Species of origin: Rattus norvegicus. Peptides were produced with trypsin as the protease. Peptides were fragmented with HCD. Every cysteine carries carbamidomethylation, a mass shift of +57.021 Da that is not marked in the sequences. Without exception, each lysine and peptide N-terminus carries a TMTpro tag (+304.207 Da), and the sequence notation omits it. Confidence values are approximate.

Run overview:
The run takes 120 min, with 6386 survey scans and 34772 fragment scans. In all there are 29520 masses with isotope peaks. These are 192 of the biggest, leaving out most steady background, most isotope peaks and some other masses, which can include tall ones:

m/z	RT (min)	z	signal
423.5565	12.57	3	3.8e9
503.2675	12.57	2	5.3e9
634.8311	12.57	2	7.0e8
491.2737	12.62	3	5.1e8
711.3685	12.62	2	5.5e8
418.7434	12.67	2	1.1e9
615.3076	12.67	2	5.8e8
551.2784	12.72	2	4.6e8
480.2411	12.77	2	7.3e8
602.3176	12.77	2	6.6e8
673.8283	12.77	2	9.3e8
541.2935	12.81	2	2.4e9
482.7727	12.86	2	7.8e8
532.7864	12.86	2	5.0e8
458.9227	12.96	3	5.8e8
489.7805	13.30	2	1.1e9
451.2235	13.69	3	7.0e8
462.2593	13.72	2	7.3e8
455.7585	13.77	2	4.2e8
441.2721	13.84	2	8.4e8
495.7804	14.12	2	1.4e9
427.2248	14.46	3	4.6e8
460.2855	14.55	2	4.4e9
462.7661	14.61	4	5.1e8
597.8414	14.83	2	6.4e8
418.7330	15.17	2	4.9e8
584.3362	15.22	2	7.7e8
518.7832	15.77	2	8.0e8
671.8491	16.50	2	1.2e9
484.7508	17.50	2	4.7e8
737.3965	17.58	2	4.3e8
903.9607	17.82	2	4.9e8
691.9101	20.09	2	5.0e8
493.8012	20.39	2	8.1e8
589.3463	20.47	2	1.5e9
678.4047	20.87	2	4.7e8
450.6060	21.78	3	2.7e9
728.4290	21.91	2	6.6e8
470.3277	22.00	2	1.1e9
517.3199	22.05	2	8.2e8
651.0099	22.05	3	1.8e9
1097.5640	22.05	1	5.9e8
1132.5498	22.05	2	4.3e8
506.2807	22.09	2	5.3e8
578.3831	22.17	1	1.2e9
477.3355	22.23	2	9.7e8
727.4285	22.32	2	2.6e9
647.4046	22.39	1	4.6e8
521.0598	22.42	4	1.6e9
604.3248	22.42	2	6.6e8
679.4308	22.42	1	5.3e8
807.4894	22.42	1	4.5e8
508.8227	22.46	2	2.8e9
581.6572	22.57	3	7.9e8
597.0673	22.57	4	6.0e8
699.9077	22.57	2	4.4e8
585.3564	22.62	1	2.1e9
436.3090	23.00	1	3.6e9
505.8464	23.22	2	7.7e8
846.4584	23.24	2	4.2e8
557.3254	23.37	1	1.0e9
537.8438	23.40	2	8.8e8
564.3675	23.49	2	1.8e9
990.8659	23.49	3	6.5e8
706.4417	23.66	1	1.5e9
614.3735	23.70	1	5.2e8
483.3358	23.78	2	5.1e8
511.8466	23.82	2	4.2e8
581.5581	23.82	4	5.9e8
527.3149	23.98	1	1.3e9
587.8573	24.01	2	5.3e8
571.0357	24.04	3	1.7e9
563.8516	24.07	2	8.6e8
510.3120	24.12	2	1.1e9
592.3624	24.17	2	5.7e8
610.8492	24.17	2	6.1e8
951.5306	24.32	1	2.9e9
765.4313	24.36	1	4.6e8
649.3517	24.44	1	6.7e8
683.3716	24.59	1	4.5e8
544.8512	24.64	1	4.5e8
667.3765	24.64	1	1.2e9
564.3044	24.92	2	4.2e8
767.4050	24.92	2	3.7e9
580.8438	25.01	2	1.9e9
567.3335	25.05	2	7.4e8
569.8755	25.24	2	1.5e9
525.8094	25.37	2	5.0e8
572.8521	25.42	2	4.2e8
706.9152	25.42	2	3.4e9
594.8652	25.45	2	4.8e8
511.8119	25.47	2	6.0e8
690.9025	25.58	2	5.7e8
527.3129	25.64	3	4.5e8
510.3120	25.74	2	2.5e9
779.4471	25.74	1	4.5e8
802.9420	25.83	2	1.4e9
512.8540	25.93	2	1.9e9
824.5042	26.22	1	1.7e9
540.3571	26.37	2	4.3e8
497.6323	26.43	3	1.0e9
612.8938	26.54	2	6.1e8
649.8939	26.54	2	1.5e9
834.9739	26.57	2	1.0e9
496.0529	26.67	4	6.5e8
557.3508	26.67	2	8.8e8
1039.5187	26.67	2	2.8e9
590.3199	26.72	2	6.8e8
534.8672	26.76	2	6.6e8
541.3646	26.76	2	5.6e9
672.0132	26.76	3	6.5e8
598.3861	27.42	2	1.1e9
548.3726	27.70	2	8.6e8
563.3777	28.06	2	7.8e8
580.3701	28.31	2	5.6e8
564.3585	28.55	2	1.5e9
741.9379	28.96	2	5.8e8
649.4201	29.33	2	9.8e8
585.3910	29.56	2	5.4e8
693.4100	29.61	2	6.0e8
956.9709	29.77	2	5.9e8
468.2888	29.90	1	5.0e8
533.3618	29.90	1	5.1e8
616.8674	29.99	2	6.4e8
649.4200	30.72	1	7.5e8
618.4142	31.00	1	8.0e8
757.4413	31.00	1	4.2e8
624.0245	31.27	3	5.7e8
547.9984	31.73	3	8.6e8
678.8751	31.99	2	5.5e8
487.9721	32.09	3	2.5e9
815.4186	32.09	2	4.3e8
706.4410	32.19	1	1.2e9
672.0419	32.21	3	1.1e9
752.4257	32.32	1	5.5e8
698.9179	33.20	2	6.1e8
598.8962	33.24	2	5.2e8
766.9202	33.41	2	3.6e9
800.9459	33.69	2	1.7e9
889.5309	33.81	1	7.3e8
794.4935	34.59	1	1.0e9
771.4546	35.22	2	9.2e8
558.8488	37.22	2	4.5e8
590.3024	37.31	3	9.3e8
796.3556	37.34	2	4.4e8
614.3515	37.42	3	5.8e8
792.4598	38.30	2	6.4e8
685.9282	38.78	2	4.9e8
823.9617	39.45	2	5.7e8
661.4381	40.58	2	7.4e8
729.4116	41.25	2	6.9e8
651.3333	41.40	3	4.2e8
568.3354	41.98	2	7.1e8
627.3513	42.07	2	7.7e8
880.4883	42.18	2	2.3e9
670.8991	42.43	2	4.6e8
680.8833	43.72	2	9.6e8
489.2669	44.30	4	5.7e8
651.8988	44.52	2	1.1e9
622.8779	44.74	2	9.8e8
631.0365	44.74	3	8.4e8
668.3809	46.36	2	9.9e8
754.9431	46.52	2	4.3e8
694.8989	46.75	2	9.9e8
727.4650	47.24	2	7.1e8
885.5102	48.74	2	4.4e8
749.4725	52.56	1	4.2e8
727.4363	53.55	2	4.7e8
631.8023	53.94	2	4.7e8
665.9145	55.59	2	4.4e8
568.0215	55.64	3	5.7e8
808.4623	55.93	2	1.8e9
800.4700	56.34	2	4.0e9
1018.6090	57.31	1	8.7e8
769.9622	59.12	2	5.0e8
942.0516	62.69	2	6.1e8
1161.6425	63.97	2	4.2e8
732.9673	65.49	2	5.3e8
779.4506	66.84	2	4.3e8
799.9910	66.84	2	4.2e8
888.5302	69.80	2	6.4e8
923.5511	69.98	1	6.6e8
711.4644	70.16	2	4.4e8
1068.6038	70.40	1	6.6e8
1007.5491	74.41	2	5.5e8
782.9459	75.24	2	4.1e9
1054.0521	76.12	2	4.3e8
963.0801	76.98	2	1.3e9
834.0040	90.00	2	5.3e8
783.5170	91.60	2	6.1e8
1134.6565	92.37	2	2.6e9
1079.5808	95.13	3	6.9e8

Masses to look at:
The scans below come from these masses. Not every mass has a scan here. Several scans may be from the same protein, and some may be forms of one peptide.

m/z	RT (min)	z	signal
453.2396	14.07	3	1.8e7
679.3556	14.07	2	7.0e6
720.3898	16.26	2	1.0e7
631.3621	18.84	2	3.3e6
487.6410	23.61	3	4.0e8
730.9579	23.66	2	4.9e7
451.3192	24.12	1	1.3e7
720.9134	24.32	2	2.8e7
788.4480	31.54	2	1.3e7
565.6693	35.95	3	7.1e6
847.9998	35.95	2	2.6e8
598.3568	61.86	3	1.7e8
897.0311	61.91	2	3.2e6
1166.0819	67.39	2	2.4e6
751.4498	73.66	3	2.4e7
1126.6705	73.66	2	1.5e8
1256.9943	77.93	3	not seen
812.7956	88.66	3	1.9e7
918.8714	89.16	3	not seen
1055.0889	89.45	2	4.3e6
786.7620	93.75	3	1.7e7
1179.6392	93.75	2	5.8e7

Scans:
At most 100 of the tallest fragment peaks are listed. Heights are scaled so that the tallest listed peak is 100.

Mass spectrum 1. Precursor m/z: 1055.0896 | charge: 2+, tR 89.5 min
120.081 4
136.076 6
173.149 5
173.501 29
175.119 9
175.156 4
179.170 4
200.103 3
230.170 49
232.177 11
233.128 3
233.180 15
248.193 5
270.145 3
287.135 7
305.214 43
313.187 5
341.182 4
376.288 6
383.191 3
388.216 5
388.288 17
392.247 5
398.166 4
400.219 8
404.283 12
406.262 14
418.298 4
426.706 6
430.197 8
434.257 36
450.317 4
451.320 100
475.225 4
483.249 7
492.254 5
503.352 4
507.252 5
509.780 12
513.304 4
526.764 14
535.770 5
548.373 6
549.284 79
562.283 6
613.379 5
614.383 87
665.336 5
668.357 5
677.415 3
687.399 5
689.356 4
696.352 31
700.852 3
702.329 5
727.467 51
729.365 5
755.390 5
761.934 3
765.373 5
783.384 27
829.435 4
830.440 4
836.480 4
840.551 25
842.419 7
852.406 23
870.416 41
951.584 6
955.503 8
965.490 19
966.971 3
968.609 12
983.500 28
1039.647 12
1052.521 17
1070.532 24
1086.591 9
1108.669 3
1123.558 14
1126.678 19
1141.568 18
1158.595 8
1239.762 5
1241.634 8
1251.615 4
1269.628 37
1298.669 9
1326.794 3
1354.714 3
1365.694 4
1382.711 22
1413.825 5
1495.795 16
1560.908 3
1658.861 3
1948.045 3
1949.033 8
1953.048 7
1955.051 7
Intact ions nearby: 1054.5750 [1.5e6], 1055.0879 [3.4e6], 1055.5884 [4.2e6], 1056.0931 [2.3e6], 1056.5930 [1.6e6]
Top candidate: EDFSSLSAQLLYK, confident, 99%
From: Ankyrin repeat and FYVE domain containing 1 (Ankfy1, A0A8I5Y6Q8)
Peak identities:
451.320  y1
614.383  y2
549.284  b2
727.467  y3
305.214  whole tag
870.416  b5
1269.628  b9
434.257  b1
696.352  b3
983.500  b6
783.384  b4
840.551  y4
1070.532  b7
852.406  b5-H2O
1382.711  b10
965.490  b6-H2O
1126.678  y7
1141.568  b8
1052.521  b7-H2O
1495.795  b11
1123.558  b8-H2O
406.262  a1
1039.647  y6
968.609  y5
1241.634  a9
955.503  a6
400.219  internal LSAQ
842.419  a5
287.135  internal SAQ
951.584  y5-NH3
136.076  imm Y
313.187  internal AQL
755.390  a4
668.357  a3
1413.825  y10
765.373  b4-H2O
1239.762  y8
1251.615  b9-H2O
1365.694  b10-NH3
120.081  imm F
1560.908  y11
1326.794  y9
1108.669  y7-H2O
1354.714  a10
200.103  internal AQ
1658.861  b12

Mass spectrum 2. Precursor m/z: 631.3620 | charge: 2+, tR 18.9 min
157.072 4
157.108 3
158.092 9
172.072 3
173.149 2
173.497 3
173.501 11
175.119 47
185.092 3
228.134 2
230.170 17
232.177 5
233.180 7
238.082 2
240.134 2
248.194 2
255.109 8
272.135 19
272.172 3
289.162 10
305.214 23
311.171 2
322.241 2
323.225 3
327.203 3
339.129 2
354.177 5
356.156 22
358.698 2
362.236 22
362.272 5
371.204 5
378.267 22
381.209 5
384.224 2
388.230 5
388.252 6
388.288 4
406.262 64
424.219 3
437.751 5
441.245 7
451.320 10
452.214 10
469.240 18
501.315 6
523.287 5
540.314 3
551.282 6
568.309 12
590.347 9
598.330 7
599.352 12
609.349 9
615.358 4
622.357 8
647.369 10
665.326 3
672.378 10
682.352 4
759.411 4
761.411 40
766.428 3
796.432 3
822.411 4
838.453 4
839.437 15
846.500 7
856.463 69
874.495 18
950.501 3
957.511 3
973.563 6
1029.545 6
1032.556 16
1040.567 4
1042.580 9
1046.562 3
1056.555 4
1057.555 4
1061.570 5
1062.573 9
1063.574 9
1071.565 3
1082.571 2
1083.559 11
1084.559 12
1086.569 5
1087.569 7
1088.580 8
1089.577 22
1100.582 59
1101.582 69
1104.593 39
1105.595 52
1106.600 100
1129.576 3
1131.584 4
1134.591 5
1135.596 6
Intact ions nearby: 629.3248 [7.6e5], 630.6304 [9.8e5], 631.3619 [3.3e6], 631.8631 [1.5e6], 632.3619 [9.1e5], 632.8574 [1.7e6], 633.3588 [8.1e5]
Top candidate: TPSGNLVNR, confident, 99%
From: Multidrug resistance-associated protein 1 (Abcc1, Q8CG09)
Peak identities:
856.463  y8
406.262  b1
175.119  y1
761.411  b5
305.214  whole tag
356.156  internal PSGN
378.267  a1
272.135  y2-NH3
469.240  internal PSGNL
874.495  b6
839.437  y8-NH3
568.309  internal PSGNLV
289.162  y2
647.369  b4
672.378  y6
590.347  b3
158.092  y1-NH3
622.357  precursor-H2O²⁺
846.500  a6
441.245  internal NLVN
598.330  y5-NH3
973.563  b7
501.315  y4
388.230  y3
371.204  y3-NH3
759.411  y7
615.358  y5
838.453  y8-H2O
327.203  internal NLV
157.108  y1-H2O
384.224  internal GNLV

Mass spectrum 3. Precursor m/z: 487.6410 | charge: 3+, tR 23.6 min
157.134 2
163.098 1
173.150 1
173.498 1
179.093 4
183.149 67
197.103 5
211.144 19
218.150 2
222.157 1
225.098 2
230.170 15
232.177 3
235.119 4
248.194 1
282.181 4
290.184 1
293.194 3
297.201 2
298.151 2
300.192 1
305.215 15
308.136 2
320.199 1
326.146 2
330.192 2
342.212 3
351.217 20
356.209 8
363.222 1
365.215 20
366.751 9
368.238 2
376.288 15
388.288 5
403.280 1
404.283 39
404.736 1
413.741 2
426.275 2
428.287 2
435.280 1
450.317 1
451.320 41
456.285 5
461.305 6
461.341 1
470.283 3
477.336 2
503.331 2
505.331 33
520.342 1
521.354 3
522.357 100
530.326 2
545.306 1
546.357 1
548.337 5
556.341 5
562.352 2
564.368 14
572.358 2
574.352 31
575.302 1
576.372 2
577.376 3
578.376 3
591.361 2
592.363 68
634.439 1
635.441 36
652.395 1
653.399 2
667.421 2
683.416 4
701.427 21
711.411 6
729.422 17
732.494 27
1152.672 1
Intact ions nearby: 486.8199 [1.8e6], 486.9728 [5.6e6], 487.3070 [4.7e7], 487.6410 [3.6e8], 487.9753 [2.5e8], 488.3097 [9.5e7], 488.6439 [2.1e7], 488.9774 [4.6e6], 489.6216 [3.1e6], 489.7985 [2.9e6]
Top candidate: VTSHPLAK, confident, 99%
From: Parkinson disease protein 7 homolog (Park7, O88767)
Peak identities:
522.357  y2
592.363  b3
183.149  internal PL-CO
451.320  y1
404.283  b1
635.441  y3
505.331  b2
574.352  b3-H2O
732.494  y4
701.427  a4
365.215  b4²⁺
211.144  internal PL
729.422  b4
305.215  whole tag
376.288  a1
564.368  a3
366.751  y4²⁺
356.209  b4-H2O²⁺
711.411  b4-H2O
197.103  internal SH-CO
282.181  internal PLA
235.119  internal HP
470.283  b6²⁺
413.741  b5²⁺
477.336  a2
225.098  internal SH
326.146  internal TSH
308.136  internal TSH-H2O
404.736  b5-H2O²⁺
435.280  y5²⁺

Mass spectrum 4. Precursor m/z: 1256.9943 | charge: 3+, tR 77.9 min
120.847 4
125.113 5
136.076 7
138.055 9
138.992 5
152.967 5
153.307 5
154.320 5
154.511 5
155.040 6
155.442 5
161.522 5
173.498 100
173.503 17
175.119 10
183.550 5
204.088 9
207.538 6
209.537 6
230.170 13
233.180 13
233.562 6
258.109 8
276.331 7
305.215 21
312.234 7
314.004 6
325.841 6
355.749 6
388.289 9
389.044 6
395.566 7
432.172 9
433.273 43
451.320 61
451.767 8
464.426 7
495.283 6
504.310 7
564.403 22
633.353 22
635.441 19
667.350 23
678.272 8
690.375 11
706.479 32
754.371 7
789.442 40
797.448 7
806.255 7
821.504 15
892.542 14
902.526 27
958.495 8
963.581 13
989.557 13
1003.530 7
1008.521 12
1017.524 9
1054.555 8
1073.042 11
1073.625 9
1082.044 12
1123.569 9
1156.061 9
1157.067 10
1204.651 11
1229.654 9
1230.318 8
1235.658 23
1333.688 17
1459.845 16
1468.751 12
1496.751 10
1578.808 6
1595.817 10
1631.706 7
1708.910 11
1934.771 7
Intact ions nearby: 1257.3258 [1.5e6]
Top candidate: QAEGVLSSQEYVLSHTEM(+15.99)PGTLQAADAAIK, confident, 99%
From: a variant or close relative of Spectrin beta chain, non-erythrocytic 2 (Sptbn2, Q9QWN8)
Peak identities:
451.320  y1
433.273  b1
789.442  b5
706.479  y4
902.526  b6
1235.658  precursor-CH4SO³⁺
633.353  b3
564.403  y2
305.215  whole tag
635.441  y3
1333.688  b10
1459.845  y12
821.504  y5
892.542  y6
963.581  y7
989.557  b7
1082.044  b17²⁺
1008.521  b16-H2O²⁺
1468.751  a11
1708.910  b13
690.375  b4
1204.651  b9
1073.042  b17-H2O²⁺
1595.817  b12
1496.751  b11
432.172  internal SSQE
1017.524  b16²⁺
1073.625  y8-H2O
258.109  internal QE
958.495  b15-NH3²⁺
504.310  b2
136.076  imm Y
1578.808  b12-NH3

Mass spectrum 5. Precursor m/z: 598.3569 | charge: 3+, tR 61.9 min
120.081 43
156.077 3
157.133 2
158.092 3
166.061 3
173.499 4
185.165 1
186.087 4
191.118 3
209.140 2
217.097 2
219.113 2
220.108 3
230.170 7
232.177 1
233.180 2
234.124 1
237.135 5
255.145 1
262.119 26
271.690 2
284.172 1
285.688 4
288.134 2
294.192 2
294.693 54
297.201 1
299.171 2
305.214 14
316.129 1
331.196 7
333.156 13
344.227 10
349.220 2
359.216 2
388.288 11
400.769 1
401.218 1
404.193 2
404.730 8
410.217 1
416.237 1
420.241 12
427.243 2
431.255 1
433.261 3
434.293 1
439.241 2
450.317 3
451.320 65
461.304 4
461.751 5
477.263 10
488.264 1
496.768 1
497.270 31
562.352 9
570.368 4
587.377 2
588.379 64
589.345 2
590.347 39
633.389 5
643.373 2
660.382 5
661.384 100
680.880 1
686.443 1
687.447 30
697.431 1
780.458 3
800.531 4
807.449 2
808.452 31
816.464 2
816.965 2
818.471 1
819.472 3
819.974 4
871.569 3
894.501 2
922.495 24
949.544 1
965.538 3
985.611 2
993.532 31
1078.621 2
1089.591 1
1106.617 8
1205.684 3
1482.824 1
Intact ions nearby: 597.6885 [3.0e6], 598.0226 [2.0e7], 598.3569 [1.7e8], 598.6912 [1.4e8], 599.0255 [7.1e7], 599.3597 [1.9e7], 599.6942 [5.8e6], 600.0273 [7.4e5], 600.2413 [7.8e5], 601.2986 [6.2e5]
Top candidate: DGLAFNAIVHK, confident, 99%
From: Spectrin beta chain, non-erythrocytic 2 (Sptbn2, Q9QWN8)
Peak identities:
661.384  b4
451.320  y1
588.379  y2
294.693  y2²⁺
120.081  imm F
590.347  b3
808.452  b5
993.532  b7
687.447  y3
262.119  internal FN
922.495  b6
305.214  whole tag
333.156  internal AFN
420.241  b1
477.263  b2
344.227  y3²⁺
562.352  a3
1106.617  b8
237.135  internal VH
633.389  a4
800.531  y4
570.368  y2-H2O
186.087  internal NA
1205.684  b9
158.092  internal NA-CO
965.538  a7
780.458  a5
871.569  y5
191.118  internal AF-CO
894.501  a6
209.140  internal VH-CO
404.193  internal AFNA
985.611  y6
299.171  internal NAI
219.113  internal AF
1078.621  a8
643.373  b4-H2O
400.769  y4²⁺
434.293  y1-NH3
1089.591  b8-NH3
234.124  internal FN-CO

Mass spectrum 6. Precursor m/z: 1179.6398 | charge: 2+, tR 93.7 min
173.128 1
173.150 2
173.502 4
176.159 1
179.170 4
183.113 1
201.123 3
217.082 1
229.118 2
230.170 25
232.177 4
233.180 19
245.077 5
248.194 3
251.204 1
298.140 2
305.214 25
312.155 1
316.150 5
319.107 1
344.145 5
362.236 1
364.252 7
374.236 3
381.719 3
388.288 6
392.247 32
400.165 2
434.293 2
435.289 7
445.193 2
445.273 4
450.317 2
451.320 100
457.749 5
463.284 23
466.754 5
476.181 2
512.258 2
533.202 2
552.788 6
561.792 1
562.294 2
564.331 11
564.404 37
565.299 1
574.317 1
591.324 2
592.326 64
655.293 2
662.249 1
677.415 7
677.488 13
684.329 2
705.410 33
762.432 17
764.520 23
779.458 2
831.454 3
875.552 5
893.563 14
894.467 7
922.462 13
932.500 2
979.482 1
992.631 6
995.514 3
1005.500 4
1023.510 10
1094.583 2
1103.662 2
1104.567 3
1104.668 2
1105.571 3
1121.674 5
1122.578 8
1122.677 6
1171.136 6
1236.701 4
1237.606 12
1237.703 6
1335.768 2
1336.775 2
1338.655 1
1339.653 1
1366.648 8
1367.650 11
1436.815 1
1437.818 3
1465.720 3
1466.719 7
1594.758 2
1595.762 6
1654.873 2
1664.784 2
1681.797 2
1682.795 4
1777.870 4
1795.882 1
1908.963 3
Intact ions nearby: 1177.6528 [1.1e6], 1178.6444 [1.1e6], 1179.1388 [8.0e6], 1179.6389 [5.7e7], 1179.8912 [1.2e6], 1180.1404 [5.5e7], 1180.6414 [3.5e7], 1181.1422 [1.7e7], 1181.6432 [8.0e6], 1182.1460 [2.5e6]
Top candidate: SAELGCTVDEVESLIK, confident, 99%
From: Spectrin beta chain, non-erythrocytic 2 (Sptbn2, Q9QWN8)
Peak identities:
451.320  y1
592.326  b3
564.404  y2
705.410  b4
392.247  b1
305.214  whole tag
764.520  y4
463.284  b2
762.432  b5
893.563  y5
677.488  y3
922.462  b6
1237.606  b9
1367.650  b10 13C
564.331  a3
1023.510  b7
1366.648  b10
1122.578  b8
894.467  a6
364.252  a1
677.415  a4
435.289  a2
1171.136  precursor-NH3²⁺
992.631  y6
1122.677  y7 13C
1237.703  y8 13C
245.077  internal DE
1121.674  y7
316.150  internal TVD
875.552  y5-H2O
344.145  internal VDE
1005.500  b7-H2O
1236.701  y8
445.273  b2-H2O
1105.571  b8-H2O 13C
1104.567  b8-H2O
1465.720  b11
201.123  internal TV
995.514  a7
1094.583  a8
229.118  internal EV
298.140  internal TVD-H2O
1594.758  b12
476.181  internal CTVD
445.193  internal TVDE
1336.775  y9 13C
1104.668  y7-H2O 13C
1103.662  y7-H2O
1335.768  y9
434.293  y1-NH3
1681.797  b13
183.113  internal TV-H2O
1339.653  a10 13C
173.128  internal TV-CO
319.107  internal GCT
574.317  b3-H2O
1436.815  y10
217.082  internal ES
1338.655  a10

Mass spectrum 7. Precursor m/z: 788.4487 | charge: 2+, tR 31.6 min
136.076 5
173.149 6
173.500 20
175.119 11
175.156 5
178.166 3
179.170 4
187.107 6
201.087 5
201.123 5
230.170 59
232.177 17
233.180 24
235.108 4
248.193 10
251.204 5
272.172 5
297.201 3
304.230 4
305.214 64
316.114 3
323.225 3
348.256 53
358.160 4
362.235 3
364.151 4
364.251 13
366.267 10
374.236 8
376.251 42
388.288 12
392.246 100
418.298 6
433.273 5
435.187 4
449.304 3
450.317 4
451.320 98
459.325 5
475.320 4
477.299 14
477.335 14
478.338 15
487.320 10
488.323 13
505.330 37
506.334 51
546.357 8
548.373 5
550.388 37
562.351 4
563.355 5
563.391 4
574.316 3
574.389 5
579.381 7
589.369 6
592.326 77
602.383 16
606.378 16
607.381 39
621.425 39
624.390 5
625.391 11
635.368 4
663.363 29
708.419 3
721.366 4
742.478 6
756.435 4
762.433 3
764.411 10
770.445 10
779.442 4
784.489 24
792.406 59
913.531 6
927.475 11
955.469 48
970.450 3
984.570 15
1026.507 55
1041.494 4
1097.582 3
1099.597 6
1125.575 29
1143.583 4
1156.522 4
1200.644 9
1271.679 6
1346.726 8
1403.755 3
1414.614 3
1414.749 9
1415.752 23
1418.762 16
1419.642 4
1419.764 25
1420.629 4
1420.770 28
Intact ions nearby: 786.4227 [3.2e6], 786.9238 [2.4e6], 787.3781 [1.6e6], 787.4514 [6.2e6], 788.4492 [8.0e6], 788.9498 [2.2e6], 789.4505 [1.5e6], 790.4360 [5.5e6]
Top candidate: ATDAEYAVK, confident, 99%
From: Ribosomal protein S6 kinase (Rps6ka2, A0A8I6AWJ2)
Peak identities:
451.320  y1
592.326  b3
305.214  whole tag
792.406  b5
1026.507  b7
348.256  a1
955.469  b6
376.251  b1
621.425  y3
550.388  y2
663.363  b4
1125.575  b8
784.489  y4
984.570  y6
477.299  b2
927.475  a6
764.411  a5
1200.644  y8
1099.597  y7
913.531  y5
136.076  imm Y
201.087  internal AE
779.442  precursor-H2O²⁺
435.187  internal AEYA
364.151  internal AEY
635.368  a4
235.108  internal YA
1097.582  a8
574.316  b3-H2O
316.114  internal DAE
449.304  a2

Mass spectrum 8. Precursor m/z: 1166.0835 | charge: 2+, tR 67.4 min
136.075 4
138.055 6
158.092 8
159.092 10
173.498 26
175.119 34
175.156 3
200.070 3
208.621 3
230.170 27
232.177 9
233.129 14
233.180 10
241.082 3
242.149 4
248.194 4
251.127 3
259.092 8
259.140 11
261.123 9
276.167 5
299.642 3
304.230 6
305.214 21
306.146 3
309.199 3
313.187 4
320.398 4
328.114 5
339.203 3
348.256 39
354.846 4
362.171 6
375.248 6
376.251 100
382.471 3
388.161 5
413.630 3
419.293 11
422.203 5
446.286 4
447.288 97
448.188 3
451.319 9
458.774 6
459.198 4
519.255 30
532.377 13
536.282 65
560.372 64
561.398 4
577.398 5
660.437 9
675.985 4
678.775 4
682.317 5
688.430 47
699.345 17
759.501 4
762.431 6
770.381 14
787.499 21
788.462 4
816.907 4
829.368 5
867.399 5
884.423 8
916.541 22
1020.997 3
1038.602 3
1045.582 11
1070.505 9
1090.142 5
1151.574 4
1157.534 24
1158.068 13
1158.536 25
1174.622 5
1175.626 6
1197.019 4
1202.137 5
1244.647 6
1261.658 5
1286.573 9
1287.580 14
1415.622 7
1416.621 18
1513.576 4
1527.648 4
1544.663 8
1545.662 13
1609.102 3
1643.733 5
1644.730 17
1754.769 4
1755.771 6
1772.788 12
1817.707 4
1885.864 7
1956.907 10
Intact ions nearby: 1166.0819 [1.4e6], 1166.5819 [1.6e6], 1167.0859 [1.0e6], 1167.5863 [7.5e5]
Top candidate: AALQVEEESWNAYPYTR, confident, 99%
From: Membrane-associated phosphatidylinositol transfer protein 1 (Pitpnm1, Q5U2N3)
Peak identities:
376.251  b1
447.288  b2
536.282  y4
560.372  b3
688.430  b4
348.256  a1
175.119  y1
519.255  y4-NH3
1158.536  y9 13C
1157.534  y9
916.541  b6
305.214  whole tag
787.499  b5
699.345  y5
770.381  y6
1287.580  y10 13C
233.129  internal YP-CO
532.377  a3
1545.662  y12 13C
1045.582  b7
419.293  a2
259.140  y2-NH3
159.092  imm W
660.437  a4
1286.573  y10
1070.505  y8
261.123  internal YP
259.092  internal EE
1544.663  y12
158.092  y1-NH3
884.423  y7
1415.622  y11
1175.626  b8 13C
1755.771  y14-NH3 13C
362.171  internal PYT
1174.622  b8
867.399  y7-NH3
276.167  y2
422.203  y3-NH3
682.317  y5-NH3
1643.733  y13
388.161  internal SWN
1261.658  b9
1527.648  y12-NH3
1754.769  y14-NH3
242.149  internal LQ
759.501  a5
459.198  internal SWNA
136.075  imm Y
313.187  internal ALQ
241.082  internal EE-H2O

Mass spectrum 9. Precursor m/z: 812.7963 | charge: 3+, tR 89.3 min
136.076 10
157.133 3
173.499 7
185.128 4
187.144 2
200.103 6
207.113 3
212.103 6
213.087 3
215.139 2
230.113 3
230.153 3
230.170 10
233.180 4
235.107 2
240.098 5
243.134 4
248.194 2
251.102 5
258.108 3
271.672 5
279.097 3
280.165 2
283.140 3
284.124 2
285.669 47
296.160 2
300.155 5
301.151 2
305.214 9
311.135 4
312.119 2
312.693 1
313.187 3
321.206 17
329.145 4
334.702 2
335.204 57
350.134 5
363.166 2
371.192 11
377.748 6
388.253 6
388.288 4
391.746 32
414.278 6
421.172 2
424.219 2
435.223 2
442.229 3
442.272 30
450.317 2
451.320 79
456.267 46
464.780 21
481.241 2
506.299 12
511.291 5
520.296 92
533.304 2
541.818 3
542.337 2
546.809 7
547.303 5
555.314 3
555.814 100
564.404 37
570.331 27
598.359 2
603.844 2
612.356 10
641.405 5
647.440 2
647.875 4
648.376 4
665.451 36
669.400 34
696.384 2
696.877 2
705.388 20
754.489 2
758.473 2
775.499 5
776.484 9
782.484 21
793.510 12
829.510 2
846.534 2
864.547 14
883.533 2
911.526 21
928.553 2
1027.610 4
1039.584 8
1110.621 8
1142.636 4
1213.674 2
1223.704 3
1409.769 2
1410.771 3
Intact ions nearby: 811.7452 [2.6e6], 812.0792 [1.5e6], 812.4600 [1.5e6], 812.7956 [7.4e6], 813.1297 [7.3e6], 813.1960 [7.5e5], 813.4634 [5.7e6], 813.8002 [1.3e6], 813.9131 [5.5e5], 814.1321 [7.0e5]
Top candidate: HQVLEQALADYAQTIK, confident, 99%
From: Spectrin beta chain, non-erythrocytic 2 (Sptbn2, Q9QWN8)
Peak identities:
555.814  b7²⁺
520.296  b6²⁺
451.320  y1
335.204  b3²⁺
285.669  b2²⁺
456.267  b5²⁺
564.404  y2
665.451  y3
669.400  b3
391.746  b4²⁺
442.272  b1
570.331  b2
782.484  b4
911.526  b5
705.388  b10²⁺
864.547  y5
793.510  y4
371.192  internal LEQ
612.356  b8²⁺
136.076  imm Y
305.214  whole tag
776.484  y4-NH3
1110.621  b7
1039.584  b6
546.809  b7-H2O²⁺
212.103  internal QT-H2O
414.278  a1
388.253  y4-H2O²⁺
200.103  internal QA
350.134  internal ADY
251.102  internal DY-CO
775.499  y4-H2O
641.405  a3
547.303  b7-NH3²⁺
511.291  b6-H2O²⁺
300.155  internal LAD
240.098  internal EQ-H2O
311.135  internal EQA-H2O
185.128  internal AL
647.875  b9²⁺
648.376  b9²⁺ 13C
1027.610  y6
243.134  internal LE
329.145  internal EQA
1142.636  y7
1223.704  b8
283.140  internal AQT-H2O
157.133  internal AL-CO
279.097  internal DY
442.229  internal LEQA
1410.771  b10 13C
258.108  internal EQ
207.113  internal YA-CO
313.187  internal QAL
230.113  internal QT
301.151  internal AQT
696.877  b10-NH3²⁺
1213.674  y8
1409.769  b10
754.489  a4
647.440  y3-H2O
421.172  internal ADYA
696.384  b10-H2O²⁺
235.107  internal YA
215.139  internal TI
846.534  y5-H2O
187.144  internal TI-CO
603.844  b8-NH3²⁺
542.337  a2
883.533  a5
363.166  internal YAQ

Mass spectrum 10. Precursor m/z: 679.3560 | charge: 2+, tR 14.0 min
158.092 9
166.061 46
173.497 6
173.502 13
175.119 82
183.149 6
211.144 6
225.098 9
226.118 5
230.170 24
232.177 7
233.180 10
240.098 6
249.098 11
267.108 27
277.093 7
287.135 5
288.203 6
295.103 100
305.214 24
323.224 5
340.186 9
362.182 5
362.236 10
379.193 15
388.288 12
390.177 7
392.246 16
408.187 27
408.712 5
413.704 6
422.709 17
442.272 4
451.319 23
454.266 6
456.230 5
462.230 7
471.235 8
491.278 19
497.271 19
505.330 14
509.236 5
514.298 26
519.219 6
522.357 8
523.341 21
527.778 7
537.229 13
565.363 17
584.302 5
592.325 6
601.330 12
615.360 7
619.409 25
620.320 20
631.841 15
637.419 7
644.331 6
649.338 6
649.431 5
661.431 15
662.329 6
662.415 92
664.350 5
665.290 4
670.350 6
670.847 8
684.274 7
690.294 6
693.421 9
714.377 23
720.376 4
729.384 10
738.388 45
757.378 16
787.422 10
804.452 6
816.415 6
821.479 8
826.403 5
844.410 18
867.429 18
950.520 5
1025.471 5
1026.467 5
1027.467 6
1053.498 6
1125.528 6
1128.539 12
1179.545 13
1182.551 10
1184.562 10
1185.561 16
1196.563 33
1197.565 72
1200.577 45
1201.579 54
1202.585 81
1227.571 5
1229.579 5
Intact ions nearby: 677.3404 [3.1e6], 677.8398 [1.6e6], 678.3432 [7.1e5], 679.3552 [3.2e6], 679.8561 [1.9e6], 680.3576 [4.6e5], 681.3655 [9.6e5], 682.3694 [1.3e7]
Top candidate: GEEHSPLER, confident, 99%
From: Voltage-dependent L-type calcium channel subunit beta-3 (Cacnb3, P54287)
Peak identities:
175.119  y1
738.388  y6
514.298  y4
305.214  whole tag
620.320  b3
497.271  y4-NH3
491.278  b2
867.429  y7
844.410  b5
422.709  b5²⁺
757.378  b4
379.193  b4²⁺
601.330  y5
362.236  b1
729.384  a4
158.092  y1-NH3
340.186  internal PLE
670.847  precursor-NH3²⁺
471.235  b6²⁺
527.778  b7²⁺
462.230  b6-H2O²⁺
816.415  a5
592.325  a3
670.350  precursor-H2O²⁺
413.704  b5-H2O²⁺
826.403  b5-H2O
584.302  y5-NH3
287.135  y2-NH3
720.376  y6-H2O

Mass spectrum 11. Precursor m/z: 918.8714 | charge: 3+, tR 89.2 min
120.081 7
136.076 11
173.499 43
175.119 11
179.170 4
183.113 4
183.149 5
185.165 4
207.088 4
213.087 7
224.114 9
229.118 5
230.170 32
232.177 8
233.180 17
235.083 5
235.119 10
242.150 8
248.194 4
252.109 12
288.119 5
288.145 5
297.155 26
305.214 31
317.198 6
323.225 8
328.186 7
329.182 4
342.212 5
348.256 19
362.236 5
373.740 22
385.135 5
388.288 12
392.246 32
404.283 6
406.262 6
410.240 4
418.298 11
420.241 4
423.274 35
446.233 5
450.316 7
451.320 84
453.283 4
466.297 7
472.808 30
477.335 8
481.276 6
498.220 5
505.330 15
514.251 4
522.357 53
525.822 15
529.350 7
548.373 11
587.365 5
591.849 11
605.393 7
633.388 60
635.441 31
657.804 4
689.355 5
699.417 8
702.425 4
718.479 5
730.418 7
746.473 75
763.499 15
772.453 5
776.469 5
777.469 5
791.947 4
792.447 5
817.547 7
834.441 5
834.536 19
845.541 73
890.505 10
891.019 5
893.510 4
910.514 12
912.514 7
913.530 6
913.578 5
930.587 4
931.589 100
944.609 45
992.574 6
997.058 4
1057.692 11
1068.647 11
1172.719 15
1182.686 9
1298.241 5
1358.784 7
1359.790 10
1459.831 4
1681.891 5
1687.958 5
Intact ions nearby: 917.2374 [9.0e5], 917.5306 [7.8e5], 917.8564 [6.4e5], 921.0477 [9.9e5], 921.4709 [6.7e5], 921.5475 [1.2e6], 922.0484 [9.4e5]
Top candidate: SLQLVVLDADTINHPAQLAK, confident, 99%
From: Voltage-dependent L-type calcium channel subunit beta-3 (Cacnb3, P54287)
Peak identities:
931.589  y6
451.320  y1
746.473  b4
845.541  b5
633.388  b3
522.357  y2
944.609  b6
392.246  b1
305.214  whole tag
635.441  y3
297.155  internal PAQ
373.740  y4-NH3²⁺
834.536  y5
505.330  b2
1172.719  b8
763.499  y4
252.109  internal NH
1057.692  b7
1068.647  y7
591.849  y8²⁺
235.119  internal HP
1359.790  b10 13C
1182.686  y8
224.114  internal NH-CO
242.150  internal LQ
477.335  a2
1358.784  b10
817.547  a5
328.186  internal VLD
605.393  a3
912.514  b14²⁺
466.297  y6²⁺
481.276  internal PAQLA
718.479  a4
288.119  internal ADT
792.447  y12²⁺ 13C
229.118  internal LD
791.947  y12²⁺
1459.831  b11
410.240  internal PAQL
329.182  internal TIN

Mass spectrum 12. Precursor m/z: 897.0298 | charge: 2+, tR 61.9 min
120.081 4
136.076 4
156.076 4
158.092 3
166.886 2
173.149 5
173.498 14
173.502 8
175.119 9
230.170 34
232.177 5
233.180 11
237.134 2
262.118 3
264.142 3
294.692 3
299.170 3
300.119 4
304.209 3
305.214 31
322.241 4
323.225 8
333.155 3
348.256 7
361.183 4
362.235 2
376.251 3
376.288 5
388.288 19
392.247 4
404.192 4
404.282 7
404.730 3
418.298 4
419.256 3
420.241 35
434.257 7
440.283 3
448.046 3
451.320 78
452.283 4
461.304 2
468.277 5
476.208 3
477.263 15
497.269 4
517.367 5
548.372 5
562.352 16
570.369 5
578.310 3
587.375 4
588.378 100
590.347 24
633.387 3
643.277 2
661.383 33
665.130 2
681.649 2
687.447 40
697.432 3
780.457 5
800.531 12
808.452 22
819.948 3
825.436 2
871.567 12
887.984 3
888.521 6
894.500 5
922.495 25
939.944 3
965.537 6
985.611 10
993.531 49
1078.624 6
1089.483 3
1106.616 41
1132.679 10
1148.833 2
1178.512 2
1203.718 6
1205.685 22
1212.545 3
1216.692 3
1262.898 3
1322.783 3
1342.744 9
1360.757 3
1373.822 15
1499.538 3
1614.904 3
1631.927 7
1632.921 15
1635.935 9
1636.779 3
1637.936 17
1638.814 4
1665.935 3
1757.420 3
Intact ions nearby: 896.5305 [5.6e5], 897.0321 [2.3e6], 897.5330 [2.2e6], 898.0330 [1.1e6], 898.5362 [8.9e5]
Same neutral mass as scan 5, at another charge and at about the same time. Shared peaks include scan 5's b8, b9, y1, y2, y3, y4, y5 and y6.
Top candidate: DGLAFNAIVHK, confident, 99%
From: Spectrin beta chain, non-erythrocytic 2 (Sptbn2, Q9QWN8)
Peak identities:
588.378  y2
451.320  y1
993.531  b7
1106.616  b8
687.447  y3
420.241  b1
661.383  b4
305.214  whole tag
922.495  b6
590.347  b3
808.452  b5
1205.685  b9
562.352  a3
477.263  b2
1373.822  y10
800.531  y4
871.567  y5
1132.679  y7
985.611  y6
1342.744  b10
965.537  a7
1203.718  y8
888.521  precursor-NH3²⁺
1078.624  a8
780.457  a5
570.369  y2-H2O
894.500  a6
392.247  a1
404.192  internal AFNA
120.081  imm F
633.387  a4
262.118  internal FN
333.155  internal AFN
299.170  internal NAI
237.134  internal VH

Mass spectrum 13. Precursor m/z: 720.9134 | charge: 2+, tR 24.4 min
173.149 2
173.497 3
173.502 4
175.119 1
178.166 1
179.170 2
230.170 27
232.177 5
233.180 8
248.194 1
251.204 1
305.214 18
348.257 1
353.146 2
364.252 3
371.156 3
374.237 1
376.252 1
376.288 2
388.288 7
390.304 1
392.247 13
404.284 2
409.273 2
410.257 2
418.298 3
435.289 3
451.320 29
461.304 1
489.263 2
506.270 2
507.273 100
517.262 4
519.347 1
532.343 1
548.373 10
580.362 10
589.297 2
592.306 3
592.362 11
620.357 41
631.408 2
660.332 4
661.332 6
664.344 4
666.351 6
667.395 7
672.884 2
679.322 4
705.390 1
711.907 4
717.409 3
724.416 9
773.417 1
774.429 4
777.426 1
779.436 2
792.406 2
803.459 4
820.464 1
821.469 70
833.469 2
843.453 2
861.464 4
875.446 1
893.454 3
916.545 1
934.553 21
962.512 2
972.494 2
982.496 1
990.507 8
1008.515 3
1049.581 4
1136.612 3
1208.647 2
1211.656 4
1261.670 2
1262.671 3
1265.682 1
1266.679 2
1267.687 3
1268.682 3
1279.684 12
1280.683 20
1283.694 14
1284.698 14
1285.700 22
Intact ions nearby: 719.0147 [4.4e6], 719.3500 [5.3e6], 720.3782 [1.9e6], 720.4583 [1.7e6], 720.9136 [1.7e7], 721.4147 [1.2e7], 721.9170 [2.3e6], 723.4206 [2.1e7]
Top candidate: SDLPGSEK, confident, 99%
From: Na(+)/H(+) exchange regulatory cofactor NHE-RF2 (Nherf2, Q920G2)
Peak identities:
507.273  b2
821.469  y5
620.357  b3
451.320  y1
934.553  y6
305.214  whole tag
392.247  b1
592.362  a3
580.362  y2
724.416  y4
990.507  b7
667.395  y3
1049.581  y7
711.907  precursor-H2O²⁺
803.459  y5-H2O
861.464  b6
774.429  b5
371.156  internal PGSE
717.409  b4
364.252  a1
962.512  a7
843.453  b6-H2O
489.263  b2-H2O
833.469  a6
972.494  b7-H2O
916.545  y6-H2O

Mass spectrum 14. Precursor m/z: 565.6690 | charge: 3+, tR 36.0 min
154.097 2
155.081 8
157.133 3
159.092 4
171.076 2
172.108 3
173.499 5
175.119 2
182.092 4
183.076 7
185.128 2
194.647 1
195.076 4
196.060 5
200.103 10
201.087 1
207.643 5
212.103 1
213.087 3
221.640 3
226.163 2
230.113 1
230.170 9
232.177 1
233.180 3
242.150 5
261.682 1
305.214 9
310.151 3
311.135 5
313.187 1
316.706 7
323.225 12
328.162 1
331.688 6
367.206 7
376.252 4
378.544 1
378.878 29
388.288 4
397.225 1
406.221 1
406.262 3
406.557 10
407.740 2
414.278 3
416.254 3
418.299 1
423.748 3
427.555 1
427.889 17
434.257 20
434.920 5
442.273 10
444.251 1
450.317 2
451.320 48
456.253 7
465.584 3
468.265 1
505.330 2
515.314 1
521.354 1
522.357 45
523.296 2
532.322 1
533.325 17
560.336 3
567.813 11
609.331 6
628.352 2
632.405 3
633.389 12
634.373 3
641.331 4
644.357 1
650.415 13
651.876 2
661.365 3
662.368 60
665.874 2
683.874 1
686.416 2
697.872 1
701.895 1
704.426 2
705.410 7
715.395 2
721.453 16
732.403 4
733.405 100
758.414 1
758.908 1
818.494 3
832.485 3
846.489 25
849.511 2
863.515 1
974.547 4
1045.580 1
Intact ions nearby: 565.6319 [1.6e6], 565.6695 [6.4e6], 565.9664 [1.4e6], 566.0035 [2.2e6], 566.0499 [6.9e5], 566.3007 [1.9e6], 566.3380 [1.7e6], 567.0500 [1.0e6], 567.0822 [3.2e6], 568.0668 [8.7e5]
Top candidate: EVEAIQAQAK, confident, 99%
From: Spectrin beta chain, non-erythrocytic 2 (Sptbn2, Q9QWN8)
Peak identities:
733.405  b4
662.368  b3
451.320  y1
522.357  y2
846.489  b5
434.257  b1
533.325  b2
721.453  y4
650.415  y3
633.389  y3-NH3
200.103  internal QA
305.214  whole tag
183.076  internal EA-H2O
705.410  a4
242.150  internal IQ
974.547  b6
172.108  internal QA-CO
832.485  y5-NH3
157.133  internal AI-CO
818.494  a5
634.373  a3
632.405  y3-H2O
406.262  a1
715.395  b4-H2O
505.330  a2
185.128  internal AI
849.511  y5
704.426  y4-NH3
226.163  y1²⁺
313.187  internal AIQ
328.162  internal QAQ
644.357  b3-H2O
201.087  internal EA
261.682  y2²⁺
515.314  b2-H2O
1045.580  b7

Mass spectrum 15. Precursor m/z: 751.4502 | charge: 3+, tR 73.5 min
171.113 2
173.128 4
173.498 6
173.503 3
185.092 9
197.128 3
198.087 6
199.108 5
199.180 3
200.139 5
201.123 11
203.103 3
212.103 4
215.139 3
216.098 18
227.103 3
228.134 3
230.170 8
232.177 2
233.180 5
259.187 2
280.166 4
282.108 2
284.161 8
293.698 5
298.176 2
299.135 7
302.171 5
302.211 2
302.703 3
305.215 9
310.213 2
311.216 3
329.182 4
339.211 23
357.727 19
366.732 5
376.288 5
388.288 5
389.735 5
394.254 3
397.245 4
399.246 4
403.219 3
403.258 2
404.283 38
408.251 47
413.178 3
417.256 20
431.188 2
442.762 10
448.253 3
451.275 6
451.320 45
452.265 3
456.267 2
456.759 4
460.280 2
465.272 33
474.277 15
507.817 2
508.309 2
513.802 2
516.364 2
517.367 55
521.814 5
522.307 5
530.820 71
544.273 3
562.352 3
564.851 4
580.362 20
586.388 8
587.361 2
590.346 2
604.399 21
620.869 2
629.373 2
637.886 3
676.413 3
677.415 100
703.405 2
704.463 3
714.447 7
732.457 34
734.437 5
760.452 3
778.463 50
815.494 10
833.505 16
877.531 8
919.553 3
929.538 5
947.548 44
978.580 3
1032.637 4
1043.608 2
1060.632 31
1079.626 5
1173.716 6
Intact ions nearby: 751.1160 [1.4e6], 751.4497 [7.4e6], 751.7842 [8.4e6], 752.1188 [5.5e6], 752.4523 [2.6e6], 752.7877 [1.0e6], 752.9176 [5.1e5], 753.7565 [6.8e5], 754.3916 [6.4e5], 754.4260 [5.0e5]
Top candidate: VISQTNLITTVTPEK, confident, 99%
From: Erythrocyte membrane protein band 4.1-like 3 (Epb41l3, A6KF70)
Peak identities:
677.415  y3
517.367  b2
778.463  y4
451.320  y1
947.548  b6
404.283  b1
732.457  b4
1060.632  b7
339.211  y3²⁺
604.399  b3
580.362  y2
216.098  internal SQ
833.505  b5
201.123  internal IS
815.494  b5-H2O
305.215  whole tag
185.092  internal TT-H2O
284.161  internal TTV-H2O
586.388  b3-H2O
877.531  y5
714.447  b4-H2O
198.087  internal SQ-H2O
1173.716  b8
302.171  internal TTV
199.108  internal TP
389.735  y4²⁺
1079.626  y7
376.288  a1
200.139  internal NL-CO
929.538  b6-H2O
329.182  internal ISQ
173.128  internal IS-CO
280.166  internal VTP-H2O
1032.637  a7
704.463  a4
978.580  y6
403.219  internal TTVT
227.103  internal PE
203.103  internal TT
215.139  internal IT
760.452  y4-H2O
919.553  a6
228.134  internal NL
562.352  y2-H2O
197.128  internal IT-H2O
431.188  internal SQTN
298.176  internal VTP
1043.608  b7-NH3
171.113  internal TP-CO

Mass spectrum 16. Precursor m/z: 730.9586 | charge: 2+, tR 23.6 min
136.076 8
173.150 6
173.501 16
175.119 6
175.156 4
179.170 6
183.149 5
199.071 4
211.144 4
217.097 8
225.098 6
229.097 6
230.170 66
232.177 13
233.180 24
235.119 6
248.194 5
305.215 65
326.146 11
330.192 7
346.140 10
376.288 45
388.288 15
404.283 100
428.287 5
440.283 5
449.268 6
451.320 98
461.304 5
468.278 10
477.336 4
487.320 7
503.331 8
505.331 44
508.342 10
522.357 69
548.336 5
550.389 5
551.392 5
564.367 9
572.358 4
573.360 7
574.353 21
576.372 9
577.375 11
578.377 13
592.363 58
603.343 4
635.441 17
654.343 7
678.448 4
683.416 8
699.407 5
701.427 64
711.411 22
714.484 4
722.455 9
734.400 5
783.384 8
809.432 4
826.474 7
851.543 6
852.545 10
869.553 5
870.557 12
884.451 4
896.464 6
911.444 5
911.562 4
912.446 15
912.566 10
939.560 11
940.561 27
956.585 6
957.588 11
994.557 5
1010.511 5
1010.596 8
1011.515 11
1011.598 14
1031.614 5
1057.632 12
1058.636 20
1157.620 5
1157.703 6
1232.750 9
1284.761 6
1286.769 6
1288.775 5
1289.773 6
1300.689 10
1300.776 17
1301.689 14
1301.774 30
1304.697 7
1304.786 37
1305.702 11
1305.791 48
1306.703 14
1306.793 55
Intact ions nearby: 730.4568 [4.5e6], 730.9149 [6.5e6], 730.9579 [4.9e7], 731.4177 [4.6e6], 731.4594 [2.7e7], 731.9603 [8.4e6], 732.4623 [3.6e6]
Same neutral mass as scan 3, at another charge and at about the same time. The peaks in common include scan 3's b1, b2, b3, y1, y2 and y3.
Top candidate: VTSHPLAK, confident, 98%
From: Parkinson disease protein 7 homolog (Park7, O88767)
Peak identities:
404.283  b1
451.320  y1
522.357  y2
305.215  whole tag
592.363  b3
376.288  a1
505.331  b2
711.411  b4-H2O
574.353  b3-H2O
635.441  y3
1057.632  y7
939.560  b6
326.146  internal TSH
564.367  a3
1010.596  b7
826.474  b5
487.320  b2-H2O
956.585  y6
869.553  y5
477.336  a2
714.484  y4-H2O
911.562  a6

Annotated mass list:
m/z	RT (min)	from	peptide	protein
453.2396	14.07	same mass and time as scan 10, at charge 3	GEEHSPLER	Cacnb3
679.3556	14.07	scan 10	GEEHSPLER	Cacnb3
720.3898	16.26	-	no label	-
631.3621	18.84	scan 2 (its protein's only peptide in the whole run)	TPSGNLVNR	Abcc1 (rests on one peptide)
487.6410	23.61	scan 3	VTSHPLAK	Park7
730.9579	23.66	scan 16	VTSHPLAK	Park7
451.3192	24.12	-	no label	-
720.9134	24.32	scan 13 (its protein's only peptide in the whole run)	SDLPGSEK	Nherf2 (rests on one peptide)
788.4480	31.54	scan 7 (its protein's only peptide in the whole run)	ATDAEYAVK	Rps6ka2 (rests on one peptide)
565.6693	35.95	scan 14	EVEAIQAQAK	Sptbn2
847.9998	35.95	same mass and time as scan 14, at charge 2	EVEAIQAQAK	Sptbn2
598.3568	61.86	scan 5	DGLAFNAIVHK	Sptbn2
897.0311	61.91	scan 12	DGLAFNAIVHK	Sptbn2
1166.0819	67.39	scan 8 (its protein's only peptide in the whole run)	AALQVEEESWNAYPYTR	Pitpnm1 (rests on one peptide)
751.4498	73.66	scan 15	VISQTNLITTVTPEK	Epb41l3
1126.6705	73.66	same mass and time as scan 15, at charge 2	VISQTNLITTVTPEK	Epb41l3
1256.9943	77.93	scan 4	QAEGVLSSQEYVLSHTEM(+15.99)PGTLQAADAAIK	a variant or close relative of Sptbn2
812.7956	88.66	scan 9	HQVLEQALADYAQTIK	Sptbn2
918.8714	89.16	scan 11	SLQLVVLDADTINHPAQLAK	Cacnb3
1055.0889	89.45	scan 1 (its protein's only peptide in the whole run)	EDFSSLSAQLLYK	Ankfy1 (rests on one peptide)
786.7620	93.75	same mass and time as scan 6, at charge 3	SAELGCTVDEVESLIK	Sptbn2
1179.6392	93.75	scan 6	SAELGCTVDEVESLIK	Sptbn2

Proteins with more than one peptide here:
- Scans 4, 5, 6, 9, 12 and 14: 5 peptides of Spectrin beta chain, non-erythrocytic 2 (Sptbn2, Q9QWN8) or of its close relatives.
- Scans 10 and 11: 2 peptides of Voltage-dependent L-type calcium channel subunit beta-3 (Cacnb3, P54287). These scans cover residues 263-282 and 389-397 of its 484 residues.